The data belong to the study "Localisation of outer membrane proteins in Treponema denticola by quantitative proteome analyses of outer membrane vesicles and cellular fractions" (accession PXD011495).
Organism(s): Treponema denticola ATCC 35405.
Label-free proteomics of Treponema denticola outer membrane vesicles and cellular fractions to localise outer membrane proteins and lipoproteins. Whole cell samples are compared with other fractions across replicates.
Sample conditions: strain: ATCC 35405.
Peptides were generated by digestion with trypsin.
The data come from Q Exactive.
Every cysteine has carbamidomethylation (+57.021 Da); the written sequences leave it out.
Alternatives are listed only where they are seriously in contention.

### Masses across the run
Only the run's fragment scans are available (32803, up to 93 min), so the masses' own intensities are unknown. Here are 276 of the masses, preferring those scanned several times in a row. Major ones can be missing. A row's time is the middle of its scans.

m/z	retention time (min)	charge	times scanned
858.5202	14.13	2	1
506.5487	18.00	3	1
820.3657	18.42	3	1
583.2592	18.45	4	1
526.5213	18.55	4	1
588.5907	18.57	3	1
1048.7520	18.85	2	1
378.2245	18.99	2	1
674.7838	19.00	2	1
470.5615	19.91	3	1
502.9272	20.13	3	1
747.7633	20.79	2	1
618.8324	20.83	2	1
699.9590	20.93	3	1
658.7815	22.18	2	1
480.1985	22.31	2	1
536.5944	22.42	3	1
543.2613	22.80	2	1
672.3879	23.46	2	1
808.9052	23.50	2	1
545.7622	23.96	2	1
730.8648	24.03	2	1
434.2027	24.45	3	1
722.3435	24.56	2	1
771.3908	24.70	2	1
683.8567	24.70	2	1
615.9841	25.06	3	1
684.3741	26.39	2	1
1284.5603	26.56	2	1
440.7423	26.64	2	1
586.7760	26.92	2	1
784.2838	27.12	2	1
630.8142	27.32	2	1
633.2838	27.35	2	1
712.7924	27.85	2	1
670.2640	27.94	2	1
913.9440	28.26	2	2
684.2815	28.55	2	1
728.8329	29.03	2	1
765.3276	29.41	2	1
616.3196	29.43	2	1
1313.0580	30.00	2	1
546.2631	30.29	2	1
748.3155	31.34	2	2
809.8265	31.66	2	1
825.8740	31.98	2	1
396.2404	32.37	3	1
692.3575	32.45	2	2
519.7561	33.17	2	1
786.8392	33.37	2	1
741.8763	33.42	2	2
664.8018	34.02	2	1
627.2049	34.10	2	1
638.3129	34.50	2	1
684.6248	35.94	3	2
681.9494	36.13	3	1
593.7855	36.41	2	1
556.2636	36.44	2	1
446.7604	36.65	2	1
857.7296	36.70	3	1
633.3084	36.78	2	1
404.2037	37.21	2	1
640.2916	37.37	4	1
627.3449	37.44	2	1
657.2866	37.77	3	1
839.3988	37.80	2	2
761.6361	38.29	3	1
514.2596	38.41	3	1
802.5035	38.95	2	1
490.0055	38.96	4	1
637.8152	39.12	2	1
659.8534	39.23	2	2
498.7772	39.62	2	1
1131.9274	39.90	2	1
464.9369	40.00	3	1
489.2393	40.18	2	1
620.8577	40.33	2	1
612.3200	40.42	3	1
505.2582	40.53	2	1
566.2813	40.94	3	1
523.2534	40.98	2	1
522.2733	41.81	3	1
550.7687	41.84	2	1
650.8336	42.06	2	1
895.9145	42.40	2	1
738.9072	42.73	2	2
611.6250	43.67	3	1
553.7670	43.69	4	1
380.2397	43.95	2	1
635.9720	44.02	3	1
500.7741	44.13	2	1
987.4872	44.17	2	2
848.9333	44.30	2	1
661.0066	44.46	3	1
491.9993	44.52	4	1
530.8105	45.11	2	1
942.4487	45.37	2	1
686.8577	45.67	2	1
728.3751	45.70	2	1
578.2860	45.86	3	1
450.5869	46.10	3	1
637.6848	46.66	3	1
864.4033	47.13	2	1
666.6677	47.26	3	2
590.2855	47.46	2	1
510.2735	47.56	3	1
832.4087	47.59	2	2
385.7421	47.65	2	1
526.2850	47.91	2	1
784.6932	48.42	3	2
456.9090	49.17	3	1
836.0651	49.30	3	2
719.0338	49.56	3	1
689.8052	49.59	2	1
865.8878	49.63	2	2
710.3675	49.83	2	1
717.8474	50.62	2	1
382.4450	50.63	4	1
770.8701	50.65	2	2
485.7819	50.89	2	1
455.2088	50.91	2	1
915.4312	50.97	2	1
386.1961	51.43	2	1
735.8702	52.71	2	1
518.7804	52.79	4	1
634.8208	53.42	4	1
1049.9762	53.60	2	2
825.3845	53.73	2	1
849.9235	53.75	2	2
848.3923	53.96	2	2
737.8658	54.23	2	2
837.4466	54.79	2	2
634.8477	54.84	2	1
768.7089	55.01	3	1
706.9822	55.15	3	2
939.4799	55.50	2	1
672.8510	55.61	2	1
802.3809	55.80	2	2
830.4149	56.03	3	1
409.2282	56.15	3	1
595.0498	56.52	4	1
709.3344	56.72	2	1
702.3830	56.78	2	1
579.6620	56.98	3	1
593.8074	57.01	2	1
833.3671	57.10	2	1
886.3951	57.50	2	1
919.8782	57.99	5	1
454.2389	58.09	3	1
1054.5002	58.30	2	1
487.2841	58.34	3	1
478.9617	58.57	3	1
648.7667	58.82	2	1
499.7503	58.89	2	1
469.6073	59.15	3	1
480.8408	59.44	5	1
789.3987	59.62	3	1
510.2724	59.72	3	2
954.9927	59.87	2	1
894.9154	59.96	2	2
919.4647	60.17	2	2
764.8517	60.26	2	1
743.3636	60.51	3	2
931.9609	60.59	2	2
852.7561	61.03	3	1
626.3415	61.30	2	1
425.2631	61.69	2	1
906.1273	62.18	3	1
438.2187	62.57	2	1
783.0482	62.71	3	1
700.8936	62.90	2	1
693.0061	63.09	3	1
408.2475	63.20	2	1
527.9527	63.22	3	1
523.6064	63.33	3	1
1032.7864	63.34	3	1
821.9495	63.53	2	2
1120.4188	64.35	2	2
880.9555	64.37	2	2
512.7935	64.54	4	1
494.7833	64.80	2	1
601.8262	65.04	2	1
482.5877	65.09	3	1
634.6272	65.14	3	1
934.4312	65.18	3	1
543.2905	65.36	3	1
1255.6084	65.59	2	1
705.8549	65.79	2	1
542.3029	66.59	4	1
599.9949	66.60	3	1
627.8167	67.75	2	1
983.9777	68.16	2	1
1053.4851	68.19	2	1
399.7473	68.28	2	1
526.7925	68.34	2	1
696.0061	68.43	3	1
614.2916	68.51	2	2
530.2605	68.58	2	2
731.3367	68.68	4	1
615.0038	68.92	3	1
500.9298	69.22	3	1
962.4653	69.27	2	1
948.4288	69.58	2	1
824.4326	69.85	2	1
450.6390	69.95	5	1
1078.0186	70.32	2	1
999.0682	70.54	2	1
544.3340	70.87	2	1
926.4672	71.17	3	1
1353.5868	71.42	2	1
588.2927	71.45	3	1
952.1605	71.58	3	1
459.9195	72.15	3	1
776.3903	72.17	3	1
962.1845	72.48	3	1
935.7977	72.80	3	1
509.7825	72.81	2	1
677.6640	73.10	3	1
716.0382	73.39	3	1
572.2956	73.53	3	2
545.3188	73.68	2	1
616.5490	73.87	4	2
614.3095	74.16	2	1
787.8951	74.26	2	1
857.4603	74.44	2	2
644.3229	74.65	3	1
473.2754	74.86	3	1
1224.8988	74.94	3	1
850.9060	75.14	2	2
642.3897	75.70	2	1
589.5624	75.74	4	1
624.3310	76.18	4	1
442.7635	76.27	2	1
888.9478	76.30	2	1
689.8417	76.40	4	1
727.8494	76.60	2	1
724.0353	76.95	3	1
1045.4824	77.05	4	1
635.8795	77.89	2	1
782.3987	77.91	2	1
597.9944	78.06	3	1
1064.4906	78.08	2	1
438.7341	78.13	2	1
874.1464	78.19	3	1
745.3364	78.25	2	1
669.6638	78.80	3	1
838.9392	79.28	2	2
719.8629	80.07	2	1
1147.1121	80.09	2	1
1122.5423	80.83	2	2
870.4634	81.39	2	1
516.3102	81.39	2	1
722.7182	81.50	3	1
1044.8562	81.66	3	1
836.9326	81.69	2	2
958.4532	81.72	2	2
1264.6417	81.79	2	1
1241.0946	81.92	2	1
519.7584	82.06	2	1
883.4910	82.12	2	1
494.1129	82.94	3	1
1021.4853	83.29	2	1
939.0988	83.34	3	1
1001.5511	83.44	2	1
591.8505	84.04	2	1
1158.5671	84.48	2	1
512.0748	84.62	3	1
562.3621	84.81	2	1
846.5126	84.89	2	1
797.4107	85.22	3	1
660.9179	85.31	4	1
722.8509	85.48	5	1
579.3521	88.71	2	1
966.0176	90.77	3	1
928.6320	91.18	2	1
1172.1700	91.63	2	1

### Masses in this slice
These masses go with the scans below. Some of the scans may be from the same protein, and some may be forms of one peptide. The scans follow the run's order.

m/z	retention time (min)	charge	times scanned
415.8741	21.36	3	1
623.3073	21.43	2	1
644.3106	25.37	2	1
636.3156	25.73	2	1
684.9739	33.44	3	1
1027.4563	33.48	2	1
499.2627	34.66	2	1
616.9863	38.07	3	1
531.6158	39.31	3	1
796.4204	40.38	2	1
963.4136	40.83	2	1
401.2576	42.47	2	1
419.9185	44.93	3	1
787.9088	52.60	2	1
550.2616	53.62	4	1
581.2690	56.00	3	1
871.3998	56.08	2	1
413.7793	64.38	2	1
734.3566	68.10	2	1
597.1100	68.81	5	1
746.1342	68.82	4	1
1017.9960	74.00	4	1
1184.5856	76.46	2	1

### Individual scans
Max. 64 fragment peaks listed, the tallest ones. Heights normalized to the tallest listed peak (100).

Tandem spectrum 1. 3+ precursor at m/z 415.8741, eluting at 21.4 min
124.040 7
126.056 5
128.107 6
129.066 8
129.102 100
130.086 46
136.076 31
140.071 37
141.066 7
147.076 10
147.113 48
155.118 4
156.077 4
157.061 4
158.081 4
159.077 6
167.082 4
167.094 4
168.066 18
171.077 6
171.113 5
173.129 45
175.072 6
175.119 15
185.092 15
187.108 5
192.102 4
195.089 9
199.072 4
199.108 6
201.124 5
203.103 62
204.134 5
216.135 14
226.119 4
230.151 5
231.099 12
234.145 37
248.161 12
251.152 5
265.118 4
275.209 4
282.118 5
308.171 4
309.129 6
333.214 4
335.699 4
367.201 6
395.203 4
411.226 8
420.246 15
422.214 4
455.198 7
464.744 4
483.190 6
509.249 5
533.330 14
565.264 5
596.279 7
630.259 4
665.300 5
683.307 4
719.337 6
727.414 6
Proposed sequence: TESSNGHLSVSK
Posterior probability: 99%
From: Cytidylate kinase (cmk, Q73KY7)
Ion assignments:
129.102  y1-H2O
203.103  a2
147.113  y1
130.086  y1-NH3
234.145  y2
420.246  y4
216.135  y2-H2O
533.330  y5
231.099  b2
727.414  y7
309.129  int. NGH
422.214  int. NGHL
464.744  y9²⁺
308.171  int. GHL
333.214  y3
395.203  int. GHLS
335.699  y6²⁺

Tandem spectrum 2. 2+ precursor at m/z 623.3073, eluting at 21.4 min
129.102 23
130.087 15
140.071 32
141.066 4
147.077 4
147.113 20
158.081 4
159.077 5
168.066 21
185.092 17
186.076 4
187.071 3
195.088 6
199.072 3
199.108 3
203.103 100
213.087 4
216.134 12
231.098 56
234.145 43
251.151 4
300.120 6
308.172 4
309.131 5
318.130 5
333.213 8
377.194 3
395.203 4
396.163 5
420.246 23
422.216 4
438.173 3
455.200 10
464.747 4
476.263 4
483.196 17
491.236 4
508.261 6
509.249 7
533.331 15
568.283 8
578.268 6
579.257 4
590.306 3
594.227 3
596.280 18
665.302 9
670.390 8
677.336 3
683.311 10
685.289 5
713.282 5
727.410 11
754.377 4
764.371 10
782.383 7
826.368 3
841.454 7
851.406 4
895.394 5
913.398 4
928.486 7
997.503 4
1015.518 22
Same neutral mass as scan 1, at another charge and at about the same time. The peaks in common include scan 1's b2, y1, y2, y3, y4, y5, y7 and y9²⁺.
Proposed sequence: TESSNGHLSVSK
Posterior probability: 99%
From: Cytidylate kinase (cmk, Q73KY7)
Ion assignments:
203.103  a2
231.098  b2
234.145  y2
420.246  y4
129.102  y1-H2O
1015.518  y10
147.113  y1
130.087  y1-NH3
533.331  y5
216.134  y2-H2O
727.410  y7
670.390  y6
333.213  y3
928.486  y9
841.454  y8
300.120  b3-H2O
508.261  y10²⁺
195.088  int. GH
309.131  int. NGH
895.394  b9-H2O
685.289  a7
318.130  b3
713.282  b7
396.163  int. SNGH
251.151  int. HL
997.503  y10-H2O
395.203  int. GHLS
213.087  b2-H2O
308.172  int. GHL
913.398  b9
422.216  int. NGHL
464.747  y9²⁺
826.368  b8

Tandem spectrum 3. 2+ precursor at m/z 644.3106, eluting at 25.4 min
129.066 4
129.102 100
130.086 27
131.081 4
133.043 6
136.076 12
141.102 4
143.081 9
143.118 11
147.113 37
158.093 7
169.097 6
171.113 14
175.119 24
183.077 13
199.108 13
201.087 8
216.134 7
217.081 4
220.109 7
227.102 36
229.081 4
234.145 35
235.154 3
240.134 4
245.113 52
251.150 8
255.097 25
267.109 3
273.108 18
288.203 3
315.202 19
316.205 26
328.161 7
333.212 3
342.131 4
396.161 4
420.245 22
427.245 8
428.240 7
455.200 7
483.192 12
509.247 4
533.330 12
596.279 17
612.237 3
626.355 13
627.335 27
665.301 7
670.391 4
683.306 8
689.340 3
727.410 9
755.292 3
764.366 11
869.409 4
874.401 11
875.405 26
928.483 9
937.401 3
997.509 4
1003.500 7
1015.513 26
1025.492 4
Relative to scan 1, the neutral mass is about 42.01 Da heavier. Shared peaks include scan 1's y1, y2, y3, y4, y5 and y7. Shifted by that mass: scan 1's b2 to 273.108.
Proposed sequence: [Acetyl]-TESSNGHLSVSK
Posterior probability: 90%
From: Cytidylate kinase (cmk, Q73KY7)
Ion assignments:
129.102  y1-H2O
245.113  a2
147.113  y1
234.145  y2
130.086  y1-NH3
1015.513  y10
255.097  b2-H2O
420.245  y4
315.202  y3-H2O
273.108  b2
533.330  y5
928.483  y9
727.410  y7
216.134  y2-H2O
396.161  int. SNGH
997.509  y10-H2O
670.391  y6
342.131  b3-H2O
937.401  b9-H2O
333.212  y3
755.292  b7

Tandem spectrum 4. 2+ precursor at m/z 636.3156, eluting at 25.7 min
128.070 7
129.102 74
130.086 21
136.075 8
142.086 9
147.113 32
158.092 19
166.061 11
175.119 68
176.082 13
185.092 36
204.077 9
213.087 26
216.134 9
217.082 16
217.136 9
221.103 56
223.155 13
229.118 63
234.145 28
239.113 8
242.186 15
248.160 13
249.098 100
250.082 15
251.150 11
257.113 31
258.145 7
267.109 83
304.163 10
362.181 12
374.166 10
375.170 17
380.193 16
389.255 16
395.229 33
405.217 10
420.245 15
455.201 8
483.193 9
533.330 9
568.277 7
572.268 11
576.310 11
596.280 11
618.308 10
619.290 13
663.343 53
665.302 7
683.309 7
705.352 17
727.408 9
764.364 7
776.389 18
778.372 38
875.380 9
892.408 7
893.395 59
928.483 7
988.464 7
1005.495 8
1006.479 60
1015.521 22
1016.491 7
Compared with scan 1, this peptide measures about 26.02 Da heavier. Recurring here: scan 1's y1, y2, y4, y5 and y7. Moved by the same mass: scan 1's b2 to 257.113.
Proposed sequence: [Delta:H(2)C(2)]-TESSNGHLSVSK
Posterior probability: 90%
From: Cytidylate kinase (cmk, Q73KY7)
Ion assignments:
129.102  y1-H2O
229.118  a2
147.113  y1
257.113  b2
234.145  y2
1015.521  y10
130.086  y1-NH3
420.245  y4
533.330  y5
727.408  y7
216.134  y2-H2O
128.070  b1
928.483  y9

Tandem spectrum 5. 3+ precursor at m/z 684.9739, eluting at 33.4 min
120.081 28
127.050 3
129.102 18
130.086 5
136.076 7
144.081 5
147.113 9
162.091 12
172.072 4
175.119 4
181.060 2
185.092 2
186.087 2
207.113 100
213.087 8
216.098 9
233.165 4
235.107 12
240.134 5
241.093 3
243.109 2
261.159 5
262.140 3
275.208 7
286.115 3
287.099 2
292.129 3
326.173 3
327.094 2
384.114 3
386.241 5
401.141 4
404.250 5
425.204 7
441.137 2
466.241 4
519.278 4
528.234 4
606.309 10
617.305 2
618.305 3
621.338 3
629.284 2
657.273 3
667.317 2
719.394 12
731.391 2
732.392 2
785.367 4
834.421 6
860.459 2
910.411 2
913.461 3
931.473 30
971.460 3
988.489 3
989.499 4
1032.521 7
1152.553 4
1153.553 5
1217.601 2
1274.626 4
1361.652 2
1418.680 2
Proposed sequence: SFGGGNDGSGGQTPDLSDEKK
Posterior probability: 99%
From: Cytidylate kinase (cmk, Q73KY7)
Ion assignments:
207.113  a2
931.473  y8
120.081  immonium F
129.102  y1-H2O
719.394  y6
235.107  b2
606.309  y5
147.113  y1
213.087  int. PD
275.208  y2
1032.521  y9
834.421  y7
404.250  y3
130.086  y1-NH3
386.241  y3-H2O
528.234  int. PDLSD
1274.626  y12
466.241  y8²⁺
519.278  y4
172.072  int. GN
657.273  int. PDLSDE
292.129  b3
286.115  int. GGGN
913.461  y8-H2O
326.173  int. PDL
185.092  int. PD-CO
243.109  int. GGQ
287.099  int. GND
1418.680  y14
186.087  int. GQ
1361.652  y13
1217.601  y11

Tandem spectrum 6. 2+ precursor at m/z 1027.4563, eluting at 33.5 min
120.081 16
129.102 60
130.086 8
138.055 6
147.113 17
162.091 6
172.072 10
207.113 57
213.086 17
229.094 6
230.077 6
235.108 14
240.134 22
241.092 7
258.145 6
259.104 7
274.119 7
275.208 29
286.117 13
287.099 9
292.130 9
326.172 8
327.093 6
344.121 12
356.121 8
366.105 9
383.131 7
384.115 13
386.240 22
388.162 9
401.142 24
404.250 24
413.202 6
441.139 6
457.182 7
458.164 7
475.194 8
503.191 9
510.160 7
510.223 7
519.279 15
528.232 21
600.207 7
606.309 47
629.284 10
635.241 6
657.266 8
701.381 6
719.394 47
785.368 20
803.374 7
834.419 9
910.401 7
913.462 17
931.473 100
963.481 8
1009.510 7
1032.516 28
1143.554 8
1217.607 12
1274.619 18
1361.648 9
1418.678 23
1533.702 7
Proposed sequence: SFGGGNDGSGGQTPDLSDEKK at M+1
Posterior probability: 85%
Also possible: SFGGGN[Deamidated]DGSGGQTPDLSDEKK 15%
Deamidation and a 13C precursor both add about 1 Da.
From: Cytidylate kinase (cmk, Q73KY7)
Ion assignments for the first candidate:
931.473  y8
129.102  y1-H2O
207.113  a2
719.394  y6
606.309  y5
275.208  y2
1032.516  y9
404.250  y3
1418.678  y14
240.134  int. EK-H2O
386.240  y3-H2O
528.232  int. PDLSD
1274.619  y12
213.086  int. PD
147.113  y1
913.462  y8-H2O
120.081  immonium F
519.279  y4
235.108  b2
286.117  int. GGGN
344.121  int. GGND
1217.607  y11
172.072  int. GN
287.099  int. GND
503.191  b6-NH3
388.162  b5-H2O
292.130  b3
834.419  y7
1361.648  y13
130.086  y1-NH3
1143.554  y10-NH3
326.172  int. PDL
274.119  b3-H2O
259.104  int. GSGG
1533.702  y15
413.202  int. PDLS
258.145  int. EK
635.241  b7
701.381  y6-H2O
229.094  int. GGN
230.077  int. ND

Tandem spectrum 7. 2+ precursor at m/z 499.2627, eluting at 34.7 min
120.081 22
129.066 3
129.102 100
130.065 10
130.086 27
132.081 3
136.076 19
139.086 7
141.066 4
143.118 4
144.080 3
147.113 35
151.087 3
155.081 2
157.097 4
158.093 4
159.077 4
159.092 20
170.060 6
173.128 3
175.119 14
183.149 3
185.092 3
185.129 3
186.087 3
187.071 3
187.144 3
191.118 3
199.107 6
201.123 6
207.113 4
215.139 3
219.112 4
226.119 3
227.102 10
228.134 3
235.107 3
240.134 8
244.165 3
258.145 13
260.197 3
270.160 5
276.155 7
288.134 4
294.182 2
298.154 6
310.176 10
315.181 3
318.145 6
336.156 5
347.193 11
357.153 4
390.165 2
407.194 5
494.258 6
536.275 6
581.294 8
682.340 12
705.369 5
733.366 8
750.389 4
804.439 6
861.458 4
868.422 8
Proposed sequence: KWTSFAEK at M+1
Posterior probability: 99%
From: Cytidylate kinase (cmk, Q73KY7)
Ion assignments:
129.102  y1-H2O
147.113  y1
130.086  y1-NH3
120.081  immonium F
159.092  immonium W
258.145  y2-H2O
682.340  y6
347.193  y3
581.294  y5
868.422  y7
276.155  y2
318.145  int. TSF-H2O
494.258  y4
298.154  b2-NH3
407.194  int. TSFA
336.156  int. TSF
315.181  b2

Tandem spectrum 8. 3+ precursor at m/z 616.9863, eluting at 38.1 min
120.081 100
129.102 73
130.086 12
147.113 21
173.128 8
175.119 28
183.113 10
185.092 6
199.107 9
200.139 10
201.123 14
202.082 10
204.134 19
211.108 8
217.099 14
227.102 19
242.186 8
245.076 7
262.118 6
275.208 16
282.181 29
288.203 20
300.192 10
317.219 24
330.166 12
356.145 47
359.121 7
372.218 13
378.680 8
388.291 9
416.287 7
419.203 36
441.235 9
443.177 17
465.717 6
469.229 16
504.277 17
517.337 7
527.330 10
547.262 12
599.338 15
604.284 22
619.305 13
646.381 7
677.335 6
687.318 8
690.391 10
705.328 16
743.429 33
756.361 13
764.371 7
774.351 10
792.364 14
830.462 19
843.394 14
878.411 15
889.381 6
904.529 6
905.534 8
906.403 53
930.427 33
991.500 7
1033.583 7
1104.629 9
Proposed sequence: RFDQGTSNLSPEEIKK
Posterior probability: 99%
From: Cytidylate kinase (cmk, Q73KY7)
Ion assignments:
120.081  immonium F
129.102  y1-H2O
906.403  b8
356.145  int. PEE
419.203  b3
743.429  y6
604.284  b5
147.113  y1
227.102  int. PE
830.462  y7
443.177  int. SPEE
275.208  y2
469.229  int. PEEI
705.328  b6
878.411  a8
201.123  int. LS
792.364  b7
372.218  y6²⁺
547.262  b4
130.086  y1-NH3
774.351  b7-H2O
202.082  int. SN
183.113  int. LS-H2O
199.107  int. PE-CO
388.291  y3
242.186  int. IK
687.318  b6-H2O
173.128  int. LS-CO
764.371  a7
517.337  y4
646.381  y5
889.381  b8-NH3
677.335  a6
185.092  int. SP

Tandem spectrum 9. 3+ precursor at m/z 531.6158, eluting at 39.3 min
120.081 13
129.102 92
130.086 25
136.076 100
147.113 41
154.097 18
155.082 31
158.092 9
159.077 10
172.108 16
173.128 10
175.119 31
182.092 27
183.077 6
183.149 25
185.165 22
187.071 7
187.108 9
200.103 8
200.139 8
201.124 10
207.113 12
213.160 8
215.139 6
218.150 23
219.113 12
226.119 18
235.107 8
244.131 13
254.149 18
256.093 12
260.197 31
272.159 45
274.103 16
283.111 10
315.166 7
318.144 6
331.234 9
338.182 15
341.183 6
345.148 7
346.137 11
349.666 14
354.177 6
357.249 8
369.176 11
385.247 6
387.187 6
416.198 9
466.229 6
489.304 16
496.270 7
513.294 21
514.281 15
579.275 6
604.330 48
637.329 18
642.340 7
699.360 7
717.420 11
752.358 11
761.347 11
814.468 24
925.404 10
Proposed sequence: QAYADKTPIDGTIAK at M+1
Posterior probability: 99%
From: Cytidylate kinase (cmk, Q73KY7)
Ion assignments:
136.076  immonium Y
129.102  y1-H2O
604.330  y6
272.159  int. GTI
147.113  y1
182.092  b2-H2O
130.086  y1-NH3
814.468  y8
218.150  y2
254.149  int. GTI-H2O
274.103  int. DGT
172.108  a2
489.304  y5
256.093  int. DGT-H2O
761.347  b7-NH3
717.420  y7
346.137  b3-NH3
201.124  y2-NH3
331.234  y3
200.139  y2-H2O
200.103  b2
315.166  int. ADK
183.077  b2-NH3
387.187  int. IDGT

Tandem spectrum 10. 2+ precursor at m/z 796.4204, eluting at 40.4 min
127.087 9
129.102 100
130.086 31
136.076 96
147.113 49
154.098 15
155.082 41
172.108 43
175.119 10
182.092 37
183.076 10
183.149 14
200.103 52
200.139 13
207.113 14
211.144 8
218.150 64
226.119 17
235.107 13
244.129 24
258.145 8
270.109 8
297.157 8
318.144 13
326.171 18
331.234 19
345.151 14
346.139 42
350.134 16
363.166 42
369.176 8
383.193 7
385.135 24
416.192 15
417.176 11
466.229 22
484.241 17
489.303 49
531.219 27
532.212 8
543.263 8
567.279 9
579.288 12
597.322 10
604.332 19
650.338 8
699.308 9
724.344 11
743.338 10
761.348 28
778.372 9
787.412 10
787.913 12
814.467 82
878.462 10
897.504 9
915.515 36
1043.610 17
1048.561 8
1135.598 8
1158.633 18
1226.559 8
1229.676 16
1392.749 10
Proposed sequence: QAYADKTPIDGTIAK
Posterior probability: 99%
From: Cytidylate kinase (cmk, Q73KY7)
Ion assignments:
129.102  y1-H2O
136.076  immonium Y
814.467  y8
218.150  y2
200.103  b2
489.303  y5
147.113  y1
172.108  a2
363.166  b3
346.139  b3-NH3
182.092  b2-H2O
915.515  y9
130.086  y1-NH3
761.348  b7-NH3
531.219  b5-H2O
244.129  int. DK
604.332  y6
331.234  y3
326.171  int. PID
1158.633  y11
484.241  int. PIDGT
1043.610  y10
350.134  int. YAD
1229.676  y12
416.192  b4-H2O
183.149  int. PI-CO
207.113  int. AY-CO
200.139  y2-H2O
235.107  int. AY
787.913  precursor-NH3²⁺
417.176  b4-NH3
1392.749  y13
183.076  b2-NH3
787.412  precursor-H2O²⁺
597.322  int. PIDGTI
897.504  y9-H2O
778.372  b7
211.144  int. PI
543.263  b10-H2O²⁺
383.193  int. PIDG

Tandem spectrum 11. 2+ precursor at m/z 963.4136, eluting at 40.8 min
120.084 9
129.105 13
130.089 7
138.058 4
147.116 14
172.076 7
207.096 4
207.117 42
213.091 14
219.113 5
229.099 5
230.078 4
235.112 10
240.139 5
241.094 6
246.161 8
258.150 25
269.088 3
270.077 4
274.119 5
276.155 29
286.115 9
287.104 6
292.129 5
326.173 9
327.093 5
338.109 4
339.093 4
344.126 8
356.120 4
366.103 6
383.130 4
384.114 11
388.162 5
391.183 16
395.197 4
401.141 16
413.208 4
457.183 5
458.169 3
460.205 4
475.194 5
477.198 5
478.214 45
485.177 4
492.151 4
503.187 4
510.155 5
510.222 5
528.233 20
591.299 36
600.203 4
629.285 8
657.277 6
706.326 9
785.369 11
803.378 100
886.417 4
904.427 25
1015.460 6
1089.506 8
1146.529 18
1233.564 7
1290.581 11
Proposed sequence: SFGGGNDGSGGQTPDLSDEK at M+1
Posterior probability: 99%
From: Cytidylate kinase (cmk, Q73KY7)
Ion assignments:
803.378  y7
478.214  y4
591.299  y5
276.155  y2
904.427  y8
528.233  int. PDLSD
1146.529  y11
391.183  y3
785.369  y7-H2O
1290.581  y13
706.326  y6
286.115  int. GGGN
326.173  int. PDL
1089.506  y10
1233.564  y12
657.277  int. PDLSDE
1015.460  y9-NH3
274.119  b3-H2O
292.129  b3
388.162  b5-H2O
230.078  int. ND
460.205  y4-H2O
503.187  b6-NH3
886.417  y8-H2O

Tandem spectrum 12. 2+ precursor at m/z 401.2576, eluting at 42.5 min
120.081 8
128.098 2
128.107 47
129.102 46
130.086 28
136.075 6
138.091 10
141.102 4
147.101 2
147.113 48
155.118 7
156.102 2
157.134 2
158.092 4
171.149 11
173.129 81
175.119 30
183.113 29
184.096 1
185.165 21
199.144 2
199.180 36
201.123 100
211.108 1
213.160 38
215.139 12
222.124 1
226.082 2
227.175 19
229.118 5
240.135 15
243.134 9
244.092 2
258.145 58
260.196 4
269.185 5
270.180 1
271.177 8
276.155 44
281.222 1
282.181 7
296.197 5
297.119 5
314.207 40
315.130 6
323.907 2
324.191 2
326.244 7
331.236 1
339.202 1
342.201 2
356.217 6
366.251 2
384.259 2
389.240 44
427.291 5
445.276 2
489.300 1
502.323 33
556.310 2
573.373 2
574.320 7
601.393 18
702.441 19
Proposed sequence: VTVLIEK
Posterior probability: 99%
From: Cytidylate kinase (cmk, Q73KY7)
Ion assignments:
201.123  b2
173.129  a2
258.145  y2-H2O
147.113  y1
129.102  y1-H2O
276.155  y2
389.240  y3
314.207  int. TVL
213.160  int. VL
199.180  int. LI-CO
502.323  y4
183.113  b2-H2O
130.086  y1-NH3
185.165  int. VL-CO
227.175  int. LI
702.441  y6
601.393  y5
215.139  int. IE-CO
243.134  int. IE
326.244  int. VLI
282.181  b3-H2O
356.217  int. LIE
427.291  int. TVLI
296.197  int. TVL-H2O

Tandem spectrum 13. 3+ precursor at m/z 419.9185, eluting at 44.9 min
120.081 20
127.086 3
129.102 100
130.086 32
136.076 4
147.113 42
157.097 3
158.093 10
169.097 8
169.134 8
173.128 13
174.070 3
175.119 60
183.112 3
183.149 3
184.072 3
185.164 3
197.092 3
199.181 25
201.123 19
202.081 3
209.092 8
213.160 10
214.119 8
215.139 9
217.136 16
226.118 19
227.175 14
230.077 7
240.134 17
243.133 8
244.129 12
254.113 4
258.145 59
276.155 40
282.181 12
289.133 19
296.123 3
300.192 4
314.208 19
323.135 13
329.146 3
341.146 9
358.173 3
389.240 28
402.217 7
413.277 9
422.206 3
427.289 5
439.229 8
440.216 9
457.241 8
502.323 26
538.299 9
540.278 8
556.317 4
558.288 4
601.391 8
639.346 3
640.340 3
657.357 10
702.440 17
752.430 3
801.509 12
Compared with scan 12, this peptide measures about 456.23 Da heavier. Recurring here: that scan's y1, y2, y3, y4, y5 and y6. Shifted by that mass: scan 12's b2 to 657.357 (b6 here).
Proposed sequence: VNDKVTVLIEK
Posterior probability: 99%
From: Cytidylate kinase (cmk, Q73KY7)
Ion assignments:
129.102  y1-H2O
258.145  y2-H2O
147.113  y1
276.155  y2
130.086  y1-NH3
389.240  y3
502.323  y4
314.208  int. TVL
702.440  y6
282.181  int. VTV-H2O
801.509  y7
657.357  b6
413.277  int. VTVL
538.299  b5-H2O
440.216  b4-NH3
601.391  y5
457.241  b4
439.229  b4-H2O
214.119  b2
427.289  int. TVLI
300.192  int. VTV
358.173  int. NDK
329.146  b3
639.346  b6-H2O
197.092  b2-NH3

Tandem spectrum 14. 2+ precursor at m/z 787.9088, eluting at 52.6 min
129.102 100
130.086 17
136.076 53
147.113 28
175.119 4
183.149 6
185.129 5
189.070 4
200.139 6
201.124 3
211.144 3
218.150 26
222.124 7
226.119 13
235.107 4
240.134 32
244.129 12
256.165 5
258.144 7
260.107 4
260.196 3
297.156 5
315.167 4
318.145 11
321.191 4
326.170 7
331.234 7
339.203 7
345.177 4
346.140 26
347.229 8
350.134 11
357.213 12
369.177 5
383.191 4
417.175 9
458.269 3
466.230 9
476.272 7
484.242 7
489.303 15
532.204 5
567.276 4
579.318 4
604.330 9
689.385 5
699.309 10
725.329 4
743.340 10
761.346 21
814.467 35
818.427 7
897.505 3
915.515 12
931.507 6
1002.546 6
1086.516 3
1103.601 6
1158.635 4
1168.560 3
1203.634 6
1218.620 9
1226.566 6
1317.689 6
Relative to scan 10, the neutral mass is about 17.02 Da lighter. The peaks in common include that scan's y1, y2, y3, y5, y6, y8, y9 and y11. Moved by the same mass: that scan's b3 to 346.140, b7 to 761.346.
Proposed sequence: [Gln->pyro-Glu]-QAYADKTPIDGTIAK
Posterior probability: 99%
From: Cytidylate kinase (cmk, Q73KY7)
Ion assignments:
129.102  y1-H2O
136.076  immonium Y
814.467  y8
147.113  y1
346.140  b3
218.150  y2
761.346  b7
130.086  y1-NH3
489.303  y5
244.129  int. DK
915.515  y9
318.145  a3
350.134  int. YAD
743.340  b7-H2O
604.330  y6
417.175  b4
326.170  int. PID
484.242  int. PIDGT
331.234  y3
200.139  y2-H2O
183.149  int. PI-CO
1226.566  b12-H2O
185.129  int. IA
532.204  b5
1158.635  y11
235.107  int. AY
383.191  int. PIDG
345.177  int. DKT
315.167  int. ADK
897.505  y9-H2O
201.124  y2-NH3
211.144  int. PI
1086.516  b10

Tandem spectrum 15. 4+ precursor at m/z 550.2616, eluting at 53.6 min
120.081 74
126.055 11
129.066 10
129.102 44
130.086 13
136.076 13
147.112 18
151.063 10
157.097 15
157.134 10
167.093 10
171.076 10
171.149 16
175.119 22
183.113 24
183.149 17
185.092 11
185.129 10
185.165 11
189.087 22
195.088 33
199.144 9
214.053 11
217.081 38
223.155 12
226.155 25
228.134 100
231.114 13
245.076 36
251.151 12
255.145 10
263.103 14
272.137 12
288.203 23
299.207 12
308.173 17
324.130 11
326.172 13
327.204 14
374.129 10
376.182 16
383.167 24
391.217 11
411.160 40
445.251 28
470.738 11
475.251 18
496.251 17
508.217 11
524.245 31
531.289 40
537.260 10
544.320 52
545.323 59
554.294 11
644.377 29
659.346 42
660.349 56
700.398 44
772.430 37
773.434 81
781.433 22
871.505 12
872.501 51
Proposed sequence: SEGHIPLDEFDEEPKVNDK
Posterior probability: 90%
From: Cytidylate kinase (cmk, Q73KY7)
Ion assignments:
120.081  immonium F
129.102  y1-H2O
700.398  y6
411.160  b4
217.081  b2
524.245  b5
383.167  a4
189.087  a2
147.112  y1
475.251  y4
496.251  a5
308.173  int. GHI
376.182  y3
130.086  y1-NH3
326.172  int. PLD
324.130  int. EGH
554.294  int. PKVND
470.738  y8-H2O²⁺
537.260  y9²⁺

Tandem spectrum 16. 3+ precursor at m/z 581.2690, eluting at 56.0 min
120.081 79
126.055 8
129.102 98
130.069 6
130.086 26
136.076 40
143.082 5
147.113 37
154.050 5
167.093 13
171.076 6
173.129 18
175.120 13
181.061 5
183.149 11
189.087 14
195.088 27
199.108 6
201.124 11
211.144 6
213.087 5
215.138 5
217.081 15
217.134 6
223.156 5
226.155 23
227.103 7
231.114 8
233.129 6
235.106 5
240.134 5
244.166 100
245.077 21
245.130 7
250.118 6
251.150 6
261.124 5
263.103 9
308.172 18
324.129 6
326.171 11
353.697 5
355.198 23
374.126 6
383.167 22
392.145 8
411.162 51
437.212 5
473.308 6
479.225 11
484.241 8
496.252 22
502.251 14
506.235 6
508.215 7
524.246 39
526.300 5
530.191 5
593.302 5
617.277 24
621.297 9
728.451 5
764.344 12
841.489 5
Against scan 15, the neutral mass is about 456.23 Da lighter. Shared peaks include scan 15's b2, b4, b5 and y1. Shifted by that mass: scan 15's y6 to 244.166 (y2 here).
Proposed sequence: SEGHIPLDEFDEEPK
Posterior probability: 99%
From: Cytidylate kinase (cmk, Q73KY7)
Ion assignments:
244.166  y2
129.102  y1-H2O
120.081  immonium F
411.162  b4
524.246  b5
147.113  y1
195.088  int. GH
130.086  y1-NH3
617.277  y5
226.155  y2-H2O
355.198  y3-H2O
383.167  a4
496.252  a5
245.077  int. DE
308.172  int. GHI
217.081  b2
502.251  y4
189.087  a2
167.093  int. GH-CO
764.344  y6
183.149  int. IP-CO
326.171  int. PLD
621.297  b6
263.103  int. FD
392.145  int. DEF
484.241  y4-H2O
227.103  int. EP
324.129  int. EGH
211.144  int. IP
199.108  int. EP-CO
251.150  int. HI
506.235  b5-H2O
593.302  a6
223.156  int. HI-CO
235.106  int. FD-CO
437.212  int. EGHI

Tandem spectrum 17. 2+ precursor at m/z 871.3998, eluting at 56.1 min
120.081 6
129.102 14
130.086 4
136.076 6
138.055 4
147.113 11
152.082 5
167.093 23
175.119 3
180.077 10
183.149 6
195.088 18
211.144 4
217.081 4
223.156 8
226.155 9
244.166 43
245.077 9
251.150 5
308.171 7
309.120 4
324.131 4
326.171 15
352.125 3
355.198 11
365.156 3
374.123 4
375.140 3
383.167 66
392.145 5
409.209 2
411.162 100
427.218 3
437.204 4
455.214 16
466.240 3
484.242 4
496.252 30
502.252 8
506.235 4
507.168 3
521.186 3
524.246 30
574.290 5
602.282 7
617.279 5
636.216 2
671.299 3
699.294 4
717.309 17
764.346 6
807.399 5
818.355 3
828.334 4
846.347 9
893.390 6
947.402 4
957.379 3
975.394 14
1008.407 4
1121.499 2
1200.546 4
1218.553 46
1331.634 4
The same neutral mass as scan 16, at another charge and at about the same time. Recurring here: scan 16's b2, b4, b5, y1, y2, y4, y5 and y6.
Proposed sequence: SEGHIPLDEFDEEPK
Posterior probability: 99%
From: Cytidylate kinase (cmk, Q73KY7)
Ion assignments:
411.162  b4
383.167  a4
1218.553  y10
244.166  y2
496.252  a5
524.246  b5
167.093  int. GH-CO
195.088  int. GH
717.309  int. PLDEFD
455.214  int. PLDE
326.171  int. PLD
129.102  y1-H2O
355.198  y3-H2O
147.113  y1
226.155  y2-H2O
245.077  int. DE
502.252  y4
223.156  int. HI-CO
602.282  int. PLDEF
308.171  int. GHI
183.149  int. IP-CO
893.390  y7
764.346  y6
120.081  immonium F
251.150  int. HI
617.279  y5
392.145  int. DEF
1331.634  y11
1008.407  y8
484.242  y4-H2O
211.144  int. IP
130.086  y1-NH3
1200.546  y10-H2O
217.081  b2
506.235  b5-H2O
324.131  int. EGH
521.186  int. EFDE
1121.499  y9

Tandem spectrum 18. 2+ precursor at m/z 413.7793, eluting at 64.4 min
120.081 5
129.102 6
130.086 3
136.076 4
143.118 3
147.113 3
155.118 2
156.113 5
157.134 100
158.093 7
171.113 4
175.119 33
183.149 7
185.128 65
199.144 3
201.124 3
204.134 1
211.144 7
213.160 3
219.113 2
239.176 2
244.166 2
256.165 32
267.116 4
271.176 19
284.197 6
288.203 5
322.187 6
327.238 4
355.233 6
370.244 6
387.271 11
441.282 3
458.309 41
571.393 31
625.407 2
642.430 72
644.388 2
Proposed sequence: ALALAVLR
Posterior probability: 99%
From: Cytidylate kinase (cmk, Q73KY7)
Ion assignments:
157.134  a2
642.430  y6
185.128  b2
458.309  y4
175.119  y1
256.165  b3
571.393  y5
271.176  y2-NH3
387.271  y3
158.093  y1-NH3
370.244  y3-NH3
284.197  int. LAV
355.233  int. ALAV
288.203  y2
171.113  int. AV
441.282  y4-NH3
213.160  int. VL
143.118  int. AV-CO
625.407  y6-NH3

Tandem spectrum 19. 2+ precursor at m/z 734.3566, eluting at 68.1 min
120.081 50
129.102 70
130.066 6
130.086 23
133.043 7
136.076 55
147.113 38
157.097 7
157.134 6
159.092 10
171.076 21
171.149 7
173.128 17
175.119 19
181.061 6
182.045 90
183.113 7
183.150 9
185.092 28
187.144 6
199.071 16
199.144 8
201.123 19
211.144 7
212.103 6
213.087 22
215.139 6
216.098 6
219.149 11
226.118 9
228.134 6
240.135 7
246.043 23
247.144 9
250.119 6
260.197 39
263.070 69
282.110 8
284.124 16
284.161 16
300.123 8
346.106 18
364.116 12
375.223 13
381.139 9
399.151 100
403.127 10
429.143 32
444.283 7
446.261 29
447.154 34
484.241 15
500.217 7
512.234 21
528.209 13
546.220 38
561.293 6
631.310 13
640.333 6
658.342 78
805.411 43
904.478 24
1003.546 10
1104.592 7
Proposed sequence: DM[Oxidation]TTVVFPDADIK
Posterior probability: 99%
From: Cytidylate kinase (cmk, Q73KY7)
Ion assignments:
399.151  int. PDAD
658.342  y6
129.102  y1-H2O
263.070  b2
120.081  immonium F
805.411  y7
260.197  y2
546.220  b5-H2O
147.113  y1
447.154  b4-H2O
446.261  y4
904.478  y8
130.086  y1-NH3
512.234  int. PDADI
346.106  b3-H2O
199.071  b2-CH4SO
284.124  int. PDA
375.223  y3
364.116  b3
1003.546  y9
1104.592  y10
561.293  y5
640.333  y6-H2O

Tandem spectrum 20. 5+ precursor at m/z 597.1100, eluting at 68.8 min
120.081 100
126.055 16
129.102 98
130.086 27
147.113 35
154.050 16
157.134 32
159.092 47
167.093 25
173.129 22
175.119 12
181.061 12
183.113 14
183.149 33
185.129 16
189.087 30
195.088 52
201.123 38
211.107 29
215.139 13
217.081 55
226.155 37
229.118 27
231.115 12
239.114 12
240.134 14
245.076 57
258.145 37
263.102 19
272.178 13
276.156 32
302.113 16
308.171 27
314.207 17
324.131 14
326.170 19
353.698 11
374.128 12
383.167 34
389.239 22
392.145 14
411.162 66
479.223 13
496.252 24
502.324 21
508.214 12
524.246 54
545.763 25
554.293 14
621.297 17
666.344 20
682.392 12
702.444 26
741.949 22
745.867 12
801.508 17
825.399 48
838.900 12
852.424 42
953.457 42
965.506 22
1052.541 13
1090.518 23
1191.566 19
Proposed sequence: SEGHIPLDEFDEEPKVNDKVTVLIEK at M+1
Posterior probability: 90%
From: Cytidylate kinase (cmk, Q73KY7)
Ion assignments:
120.081  immonium F
129.102  y1-H2O
411.162  b4
217.081  b2
524.246  b5
258.145  y2-H2O
147.113  y1
383.167  a4
276.156  y2
189.087  a2
308.171  int. GHI
130.086  y1-NH3
702.444  y6
496.252  a5
1090.518  b19²⁺
389.239  y3
741.949  y13²⁺
502.324  y4
326.170  int. PLD
621.297  b6
314.207  int. TVL
801.508  y7
324.131  int. EGH
392.145  int. DEF
554.293  int. PKVND
682.392  int. PKVNDK

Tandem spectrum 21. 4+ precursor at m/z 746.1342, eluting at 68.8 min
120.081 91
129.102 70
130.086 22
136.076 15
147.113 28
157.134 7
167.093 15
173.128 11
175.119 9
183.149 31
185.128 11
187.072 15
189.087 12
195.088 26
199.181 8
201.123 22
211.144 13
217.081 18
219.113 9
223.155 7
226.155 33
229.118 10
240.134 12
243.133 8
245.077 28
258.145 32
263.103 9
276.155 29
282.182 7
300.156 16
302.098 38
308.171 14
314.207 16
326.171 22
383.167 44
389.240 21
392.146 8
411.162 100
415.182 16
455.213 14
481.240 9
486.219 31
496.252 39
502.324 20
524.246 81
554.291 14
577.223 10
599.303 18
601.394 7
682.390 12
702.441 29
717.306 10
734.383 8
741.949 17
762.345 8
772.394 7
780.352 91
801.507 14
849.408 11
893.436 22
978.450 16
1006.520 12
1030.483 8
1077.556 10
Proposed sequence: SEGHIPLDEFDEEPKVNDKVTVLIEK at M+1
Posterior probability: 99%
From: Cytidylate kinase (cmk, Q73KY7)
Ion assignments:
411.162  b4
120.081  immonium F
524.246  b5
129.102  y1-H2O
383.167  a4
496.252  a5
258.145  y2-H2O
276.155  y2
702.441  y6
147.113  y1
130.086  y1-NH3
326.171  int. PLD
389.240  y3
502.324  y4
217.081  b2
741.949  y13²⁺
314.207  int. TVL
978.450  b9
308.171  int. GHI
455.213  int. PLDE
801.507  y7
554.291  int. PKVND
682.390  int. PKVNDK
189.087  a2
849.408  b8
717.306  int. PLDEFD
734.383  b7
392.146  int. DEF
601.394  y5

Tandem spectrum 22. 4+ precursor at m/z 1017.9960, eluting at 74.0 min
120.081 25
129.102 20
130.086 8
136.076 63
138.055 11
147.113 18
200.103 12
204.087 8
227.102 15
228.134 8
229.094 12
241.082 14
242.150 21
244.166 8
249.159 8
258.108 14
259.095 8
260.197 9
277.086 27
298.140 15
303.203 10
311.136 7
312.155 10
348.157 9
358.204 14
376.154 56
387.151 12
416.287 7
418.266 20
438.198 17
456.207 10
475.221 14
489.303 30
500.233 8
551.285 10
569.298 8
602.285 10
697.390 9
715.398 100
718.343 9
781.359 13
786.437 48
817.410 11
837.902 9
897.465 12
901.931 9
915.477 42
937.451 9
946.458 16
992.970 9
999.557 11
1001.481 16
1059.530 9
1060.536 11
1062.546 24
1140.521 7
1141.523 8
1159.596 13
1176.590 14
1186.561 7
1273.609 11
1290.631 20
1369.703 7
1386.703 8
Proposed sequence: M[Oxidation]EVVKDVEKDSNGNIQAQLQEEYLNNFEAPEAGTIK at M+2
Posterior probability: 98%
From: Cytidylate kinase (cmk, Q73KY7)
Ion assignments:
715.398  y7
136.076  immonium Y
376.154  b3
786.437  y8
915.477  y9
489.303  y5
277.086  b2
120.081  immonium F
1062.546  y10
242.150  int. IQ
1290.631  y12
418.266  y4
129.102  y1-H2O
147.113  y1
1001.481  b18²⁺
946.458  b8
227.102  int. PE
298.140  int. EAP
1176.590  y11
475.221  b4
241.082  int. EE-H2O
258.108  int. QE
358.204  y7²⁺
781.359  b14²⁺
200.103  int. QA
897.465  y9-H2O
229.094  int. NN
387.151  int. QEE
817.410  b7
1273.609  y12-NH3
312.155  b3-CH4SO
456.207  int. PEAGT
718.343  b6
901.931  b16²⁺
260.197  y2
937.451  b17²⁺
697.390  y7-H2O
348.157  a3
837.902  b15²⁺
992.970  b18-NH3²⁺
259.095  int. EE
130.086  y1-NH3
228.134  int. NI
500.233  int. LQEE

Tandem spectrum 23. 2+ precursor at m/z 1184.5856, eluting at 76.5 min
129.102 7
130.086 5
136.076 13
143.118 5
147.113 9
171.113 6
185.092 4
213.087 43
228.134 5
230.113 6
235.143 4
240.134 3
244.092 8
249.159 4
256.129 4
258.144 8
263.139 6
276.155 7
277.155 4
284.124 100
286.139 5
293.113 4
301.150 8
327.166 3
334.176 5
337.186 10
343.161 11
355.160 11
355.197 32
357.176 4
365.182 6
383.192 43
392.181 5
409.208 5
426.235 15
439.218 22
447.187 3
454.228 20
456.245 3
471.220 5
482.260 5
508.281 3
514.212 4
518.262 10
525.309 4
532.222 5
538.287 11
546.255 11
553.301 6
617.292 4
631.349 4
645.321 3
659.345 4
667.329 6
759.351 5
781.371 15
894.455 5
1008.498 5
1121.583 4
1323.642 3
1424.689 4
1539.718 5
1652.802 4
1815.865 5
Proposed sequence: VAPDAVYLDTSDLNINEVYEK
Posterior probability: 99%
From: Cytidylate kinase (cmk, Q73KY7)
Ion assignments:
284.124  int. APD
383.192  b4
355.197  a4
439.218  y3
454.228  b5
426.235  a5
781.371  y6
136.076  immonium Y
355.160  int. APDA
546.255  int. PDAVY
343.161  int. DLN
538.287  y4
147.113  y1
258.144  y2-H2O
276.155  y2
129.102  y1-H2O
553.301  b6
667.329  y5
365.182  b4-H2O
171.113  b2
1539.718  y13
286.139  int. DAV
1008.498  y8
894.455  y7
143.118  a2
334.176  int. AVY
1815.865  y15
130.086  y1-NH3
471.220  int. NINE
392.181  int. YLD
357.176  int. INE
1121.583  y9
1652.802  y14
1424.689  y12
456.245  int. DLNI
1323.642  y11

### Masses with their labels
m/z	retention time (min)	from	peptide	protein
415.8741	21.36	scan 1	TESSNGHLSVSK	cmk
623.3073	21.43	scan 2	TESSNGHLSVSK	cmk
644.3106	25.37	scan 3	[Acetyl]-TESSNGHLSVSK	cmk
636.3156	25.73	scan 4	[Delta:H(2)C(2)]-TESSNGHLSVSK	cmk
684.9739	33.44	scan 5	SFGGGNDGSGGQTPDLSDEKK	cmk
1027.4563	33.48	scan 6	SFGGGNDGSGGQTPDLSDEKK at M+1	cmk
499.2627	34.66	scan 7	KWTSFAEK at M+1	cmk
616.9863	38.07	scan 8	RFDQGTSNLSPEEIKK	cmk
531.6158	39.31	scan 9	QAYADKTPIDGTIAK at M+1	cmk
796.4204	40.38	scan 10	QAYADKTPIDGTIAK	cmk
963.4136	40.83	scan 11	SFGGGNDGSGGQTPDLSDEK at M+1	cmk
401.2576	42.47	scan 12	VTVLIEK	cmk
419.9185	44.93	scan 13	VNDKVTVLIEK	cmk
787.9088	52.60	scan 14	[Gln->pyro-Glu]-QAYADKTPIDGTIAK	cmk
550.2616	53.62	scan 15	SEGHIPLDEFDEEPKVNDK	cmk
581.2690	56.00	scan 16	SEGHIPLDEFDEEPK	cmk
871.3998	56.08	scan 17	SEGHIPLDEFDEEPK	cmk
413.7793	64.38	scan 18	ALALAVLR	cmk
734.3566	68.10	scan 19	DM[Oxidation]TTVVFPDADIK	cmk
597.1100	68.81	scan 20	SEGHIPLDEFDEEPKVNDKVTVLIEK at M+1	cmk
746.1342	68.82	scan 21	SEGHIPLDEFDEEPKVNDKVTVLIEK at M+1	cmk
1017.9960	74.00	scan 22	M[Oxidation]EVVKDVEKDSNGNIQAQLQEEYLNNFEAPEAGTIK at M+2	cmk
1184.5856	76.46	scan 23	VAPDAVYLDTSDLNINEVYEK	cmk

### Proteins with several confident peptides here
- Scans 1, 2, 3, 4, 5, 6, 7, 8, 9, 10, 11, 12, 13, 14, 15, 16, 17, 18, 19, 20, 21, 22 and 23: 15 peptides of Cytidylate kinase (cmk, Q73KY7). These scans cover residues 37-72, 134-146, 160-175, 194-214, 241-276, 296-333 and 347-361 of its 811 residues.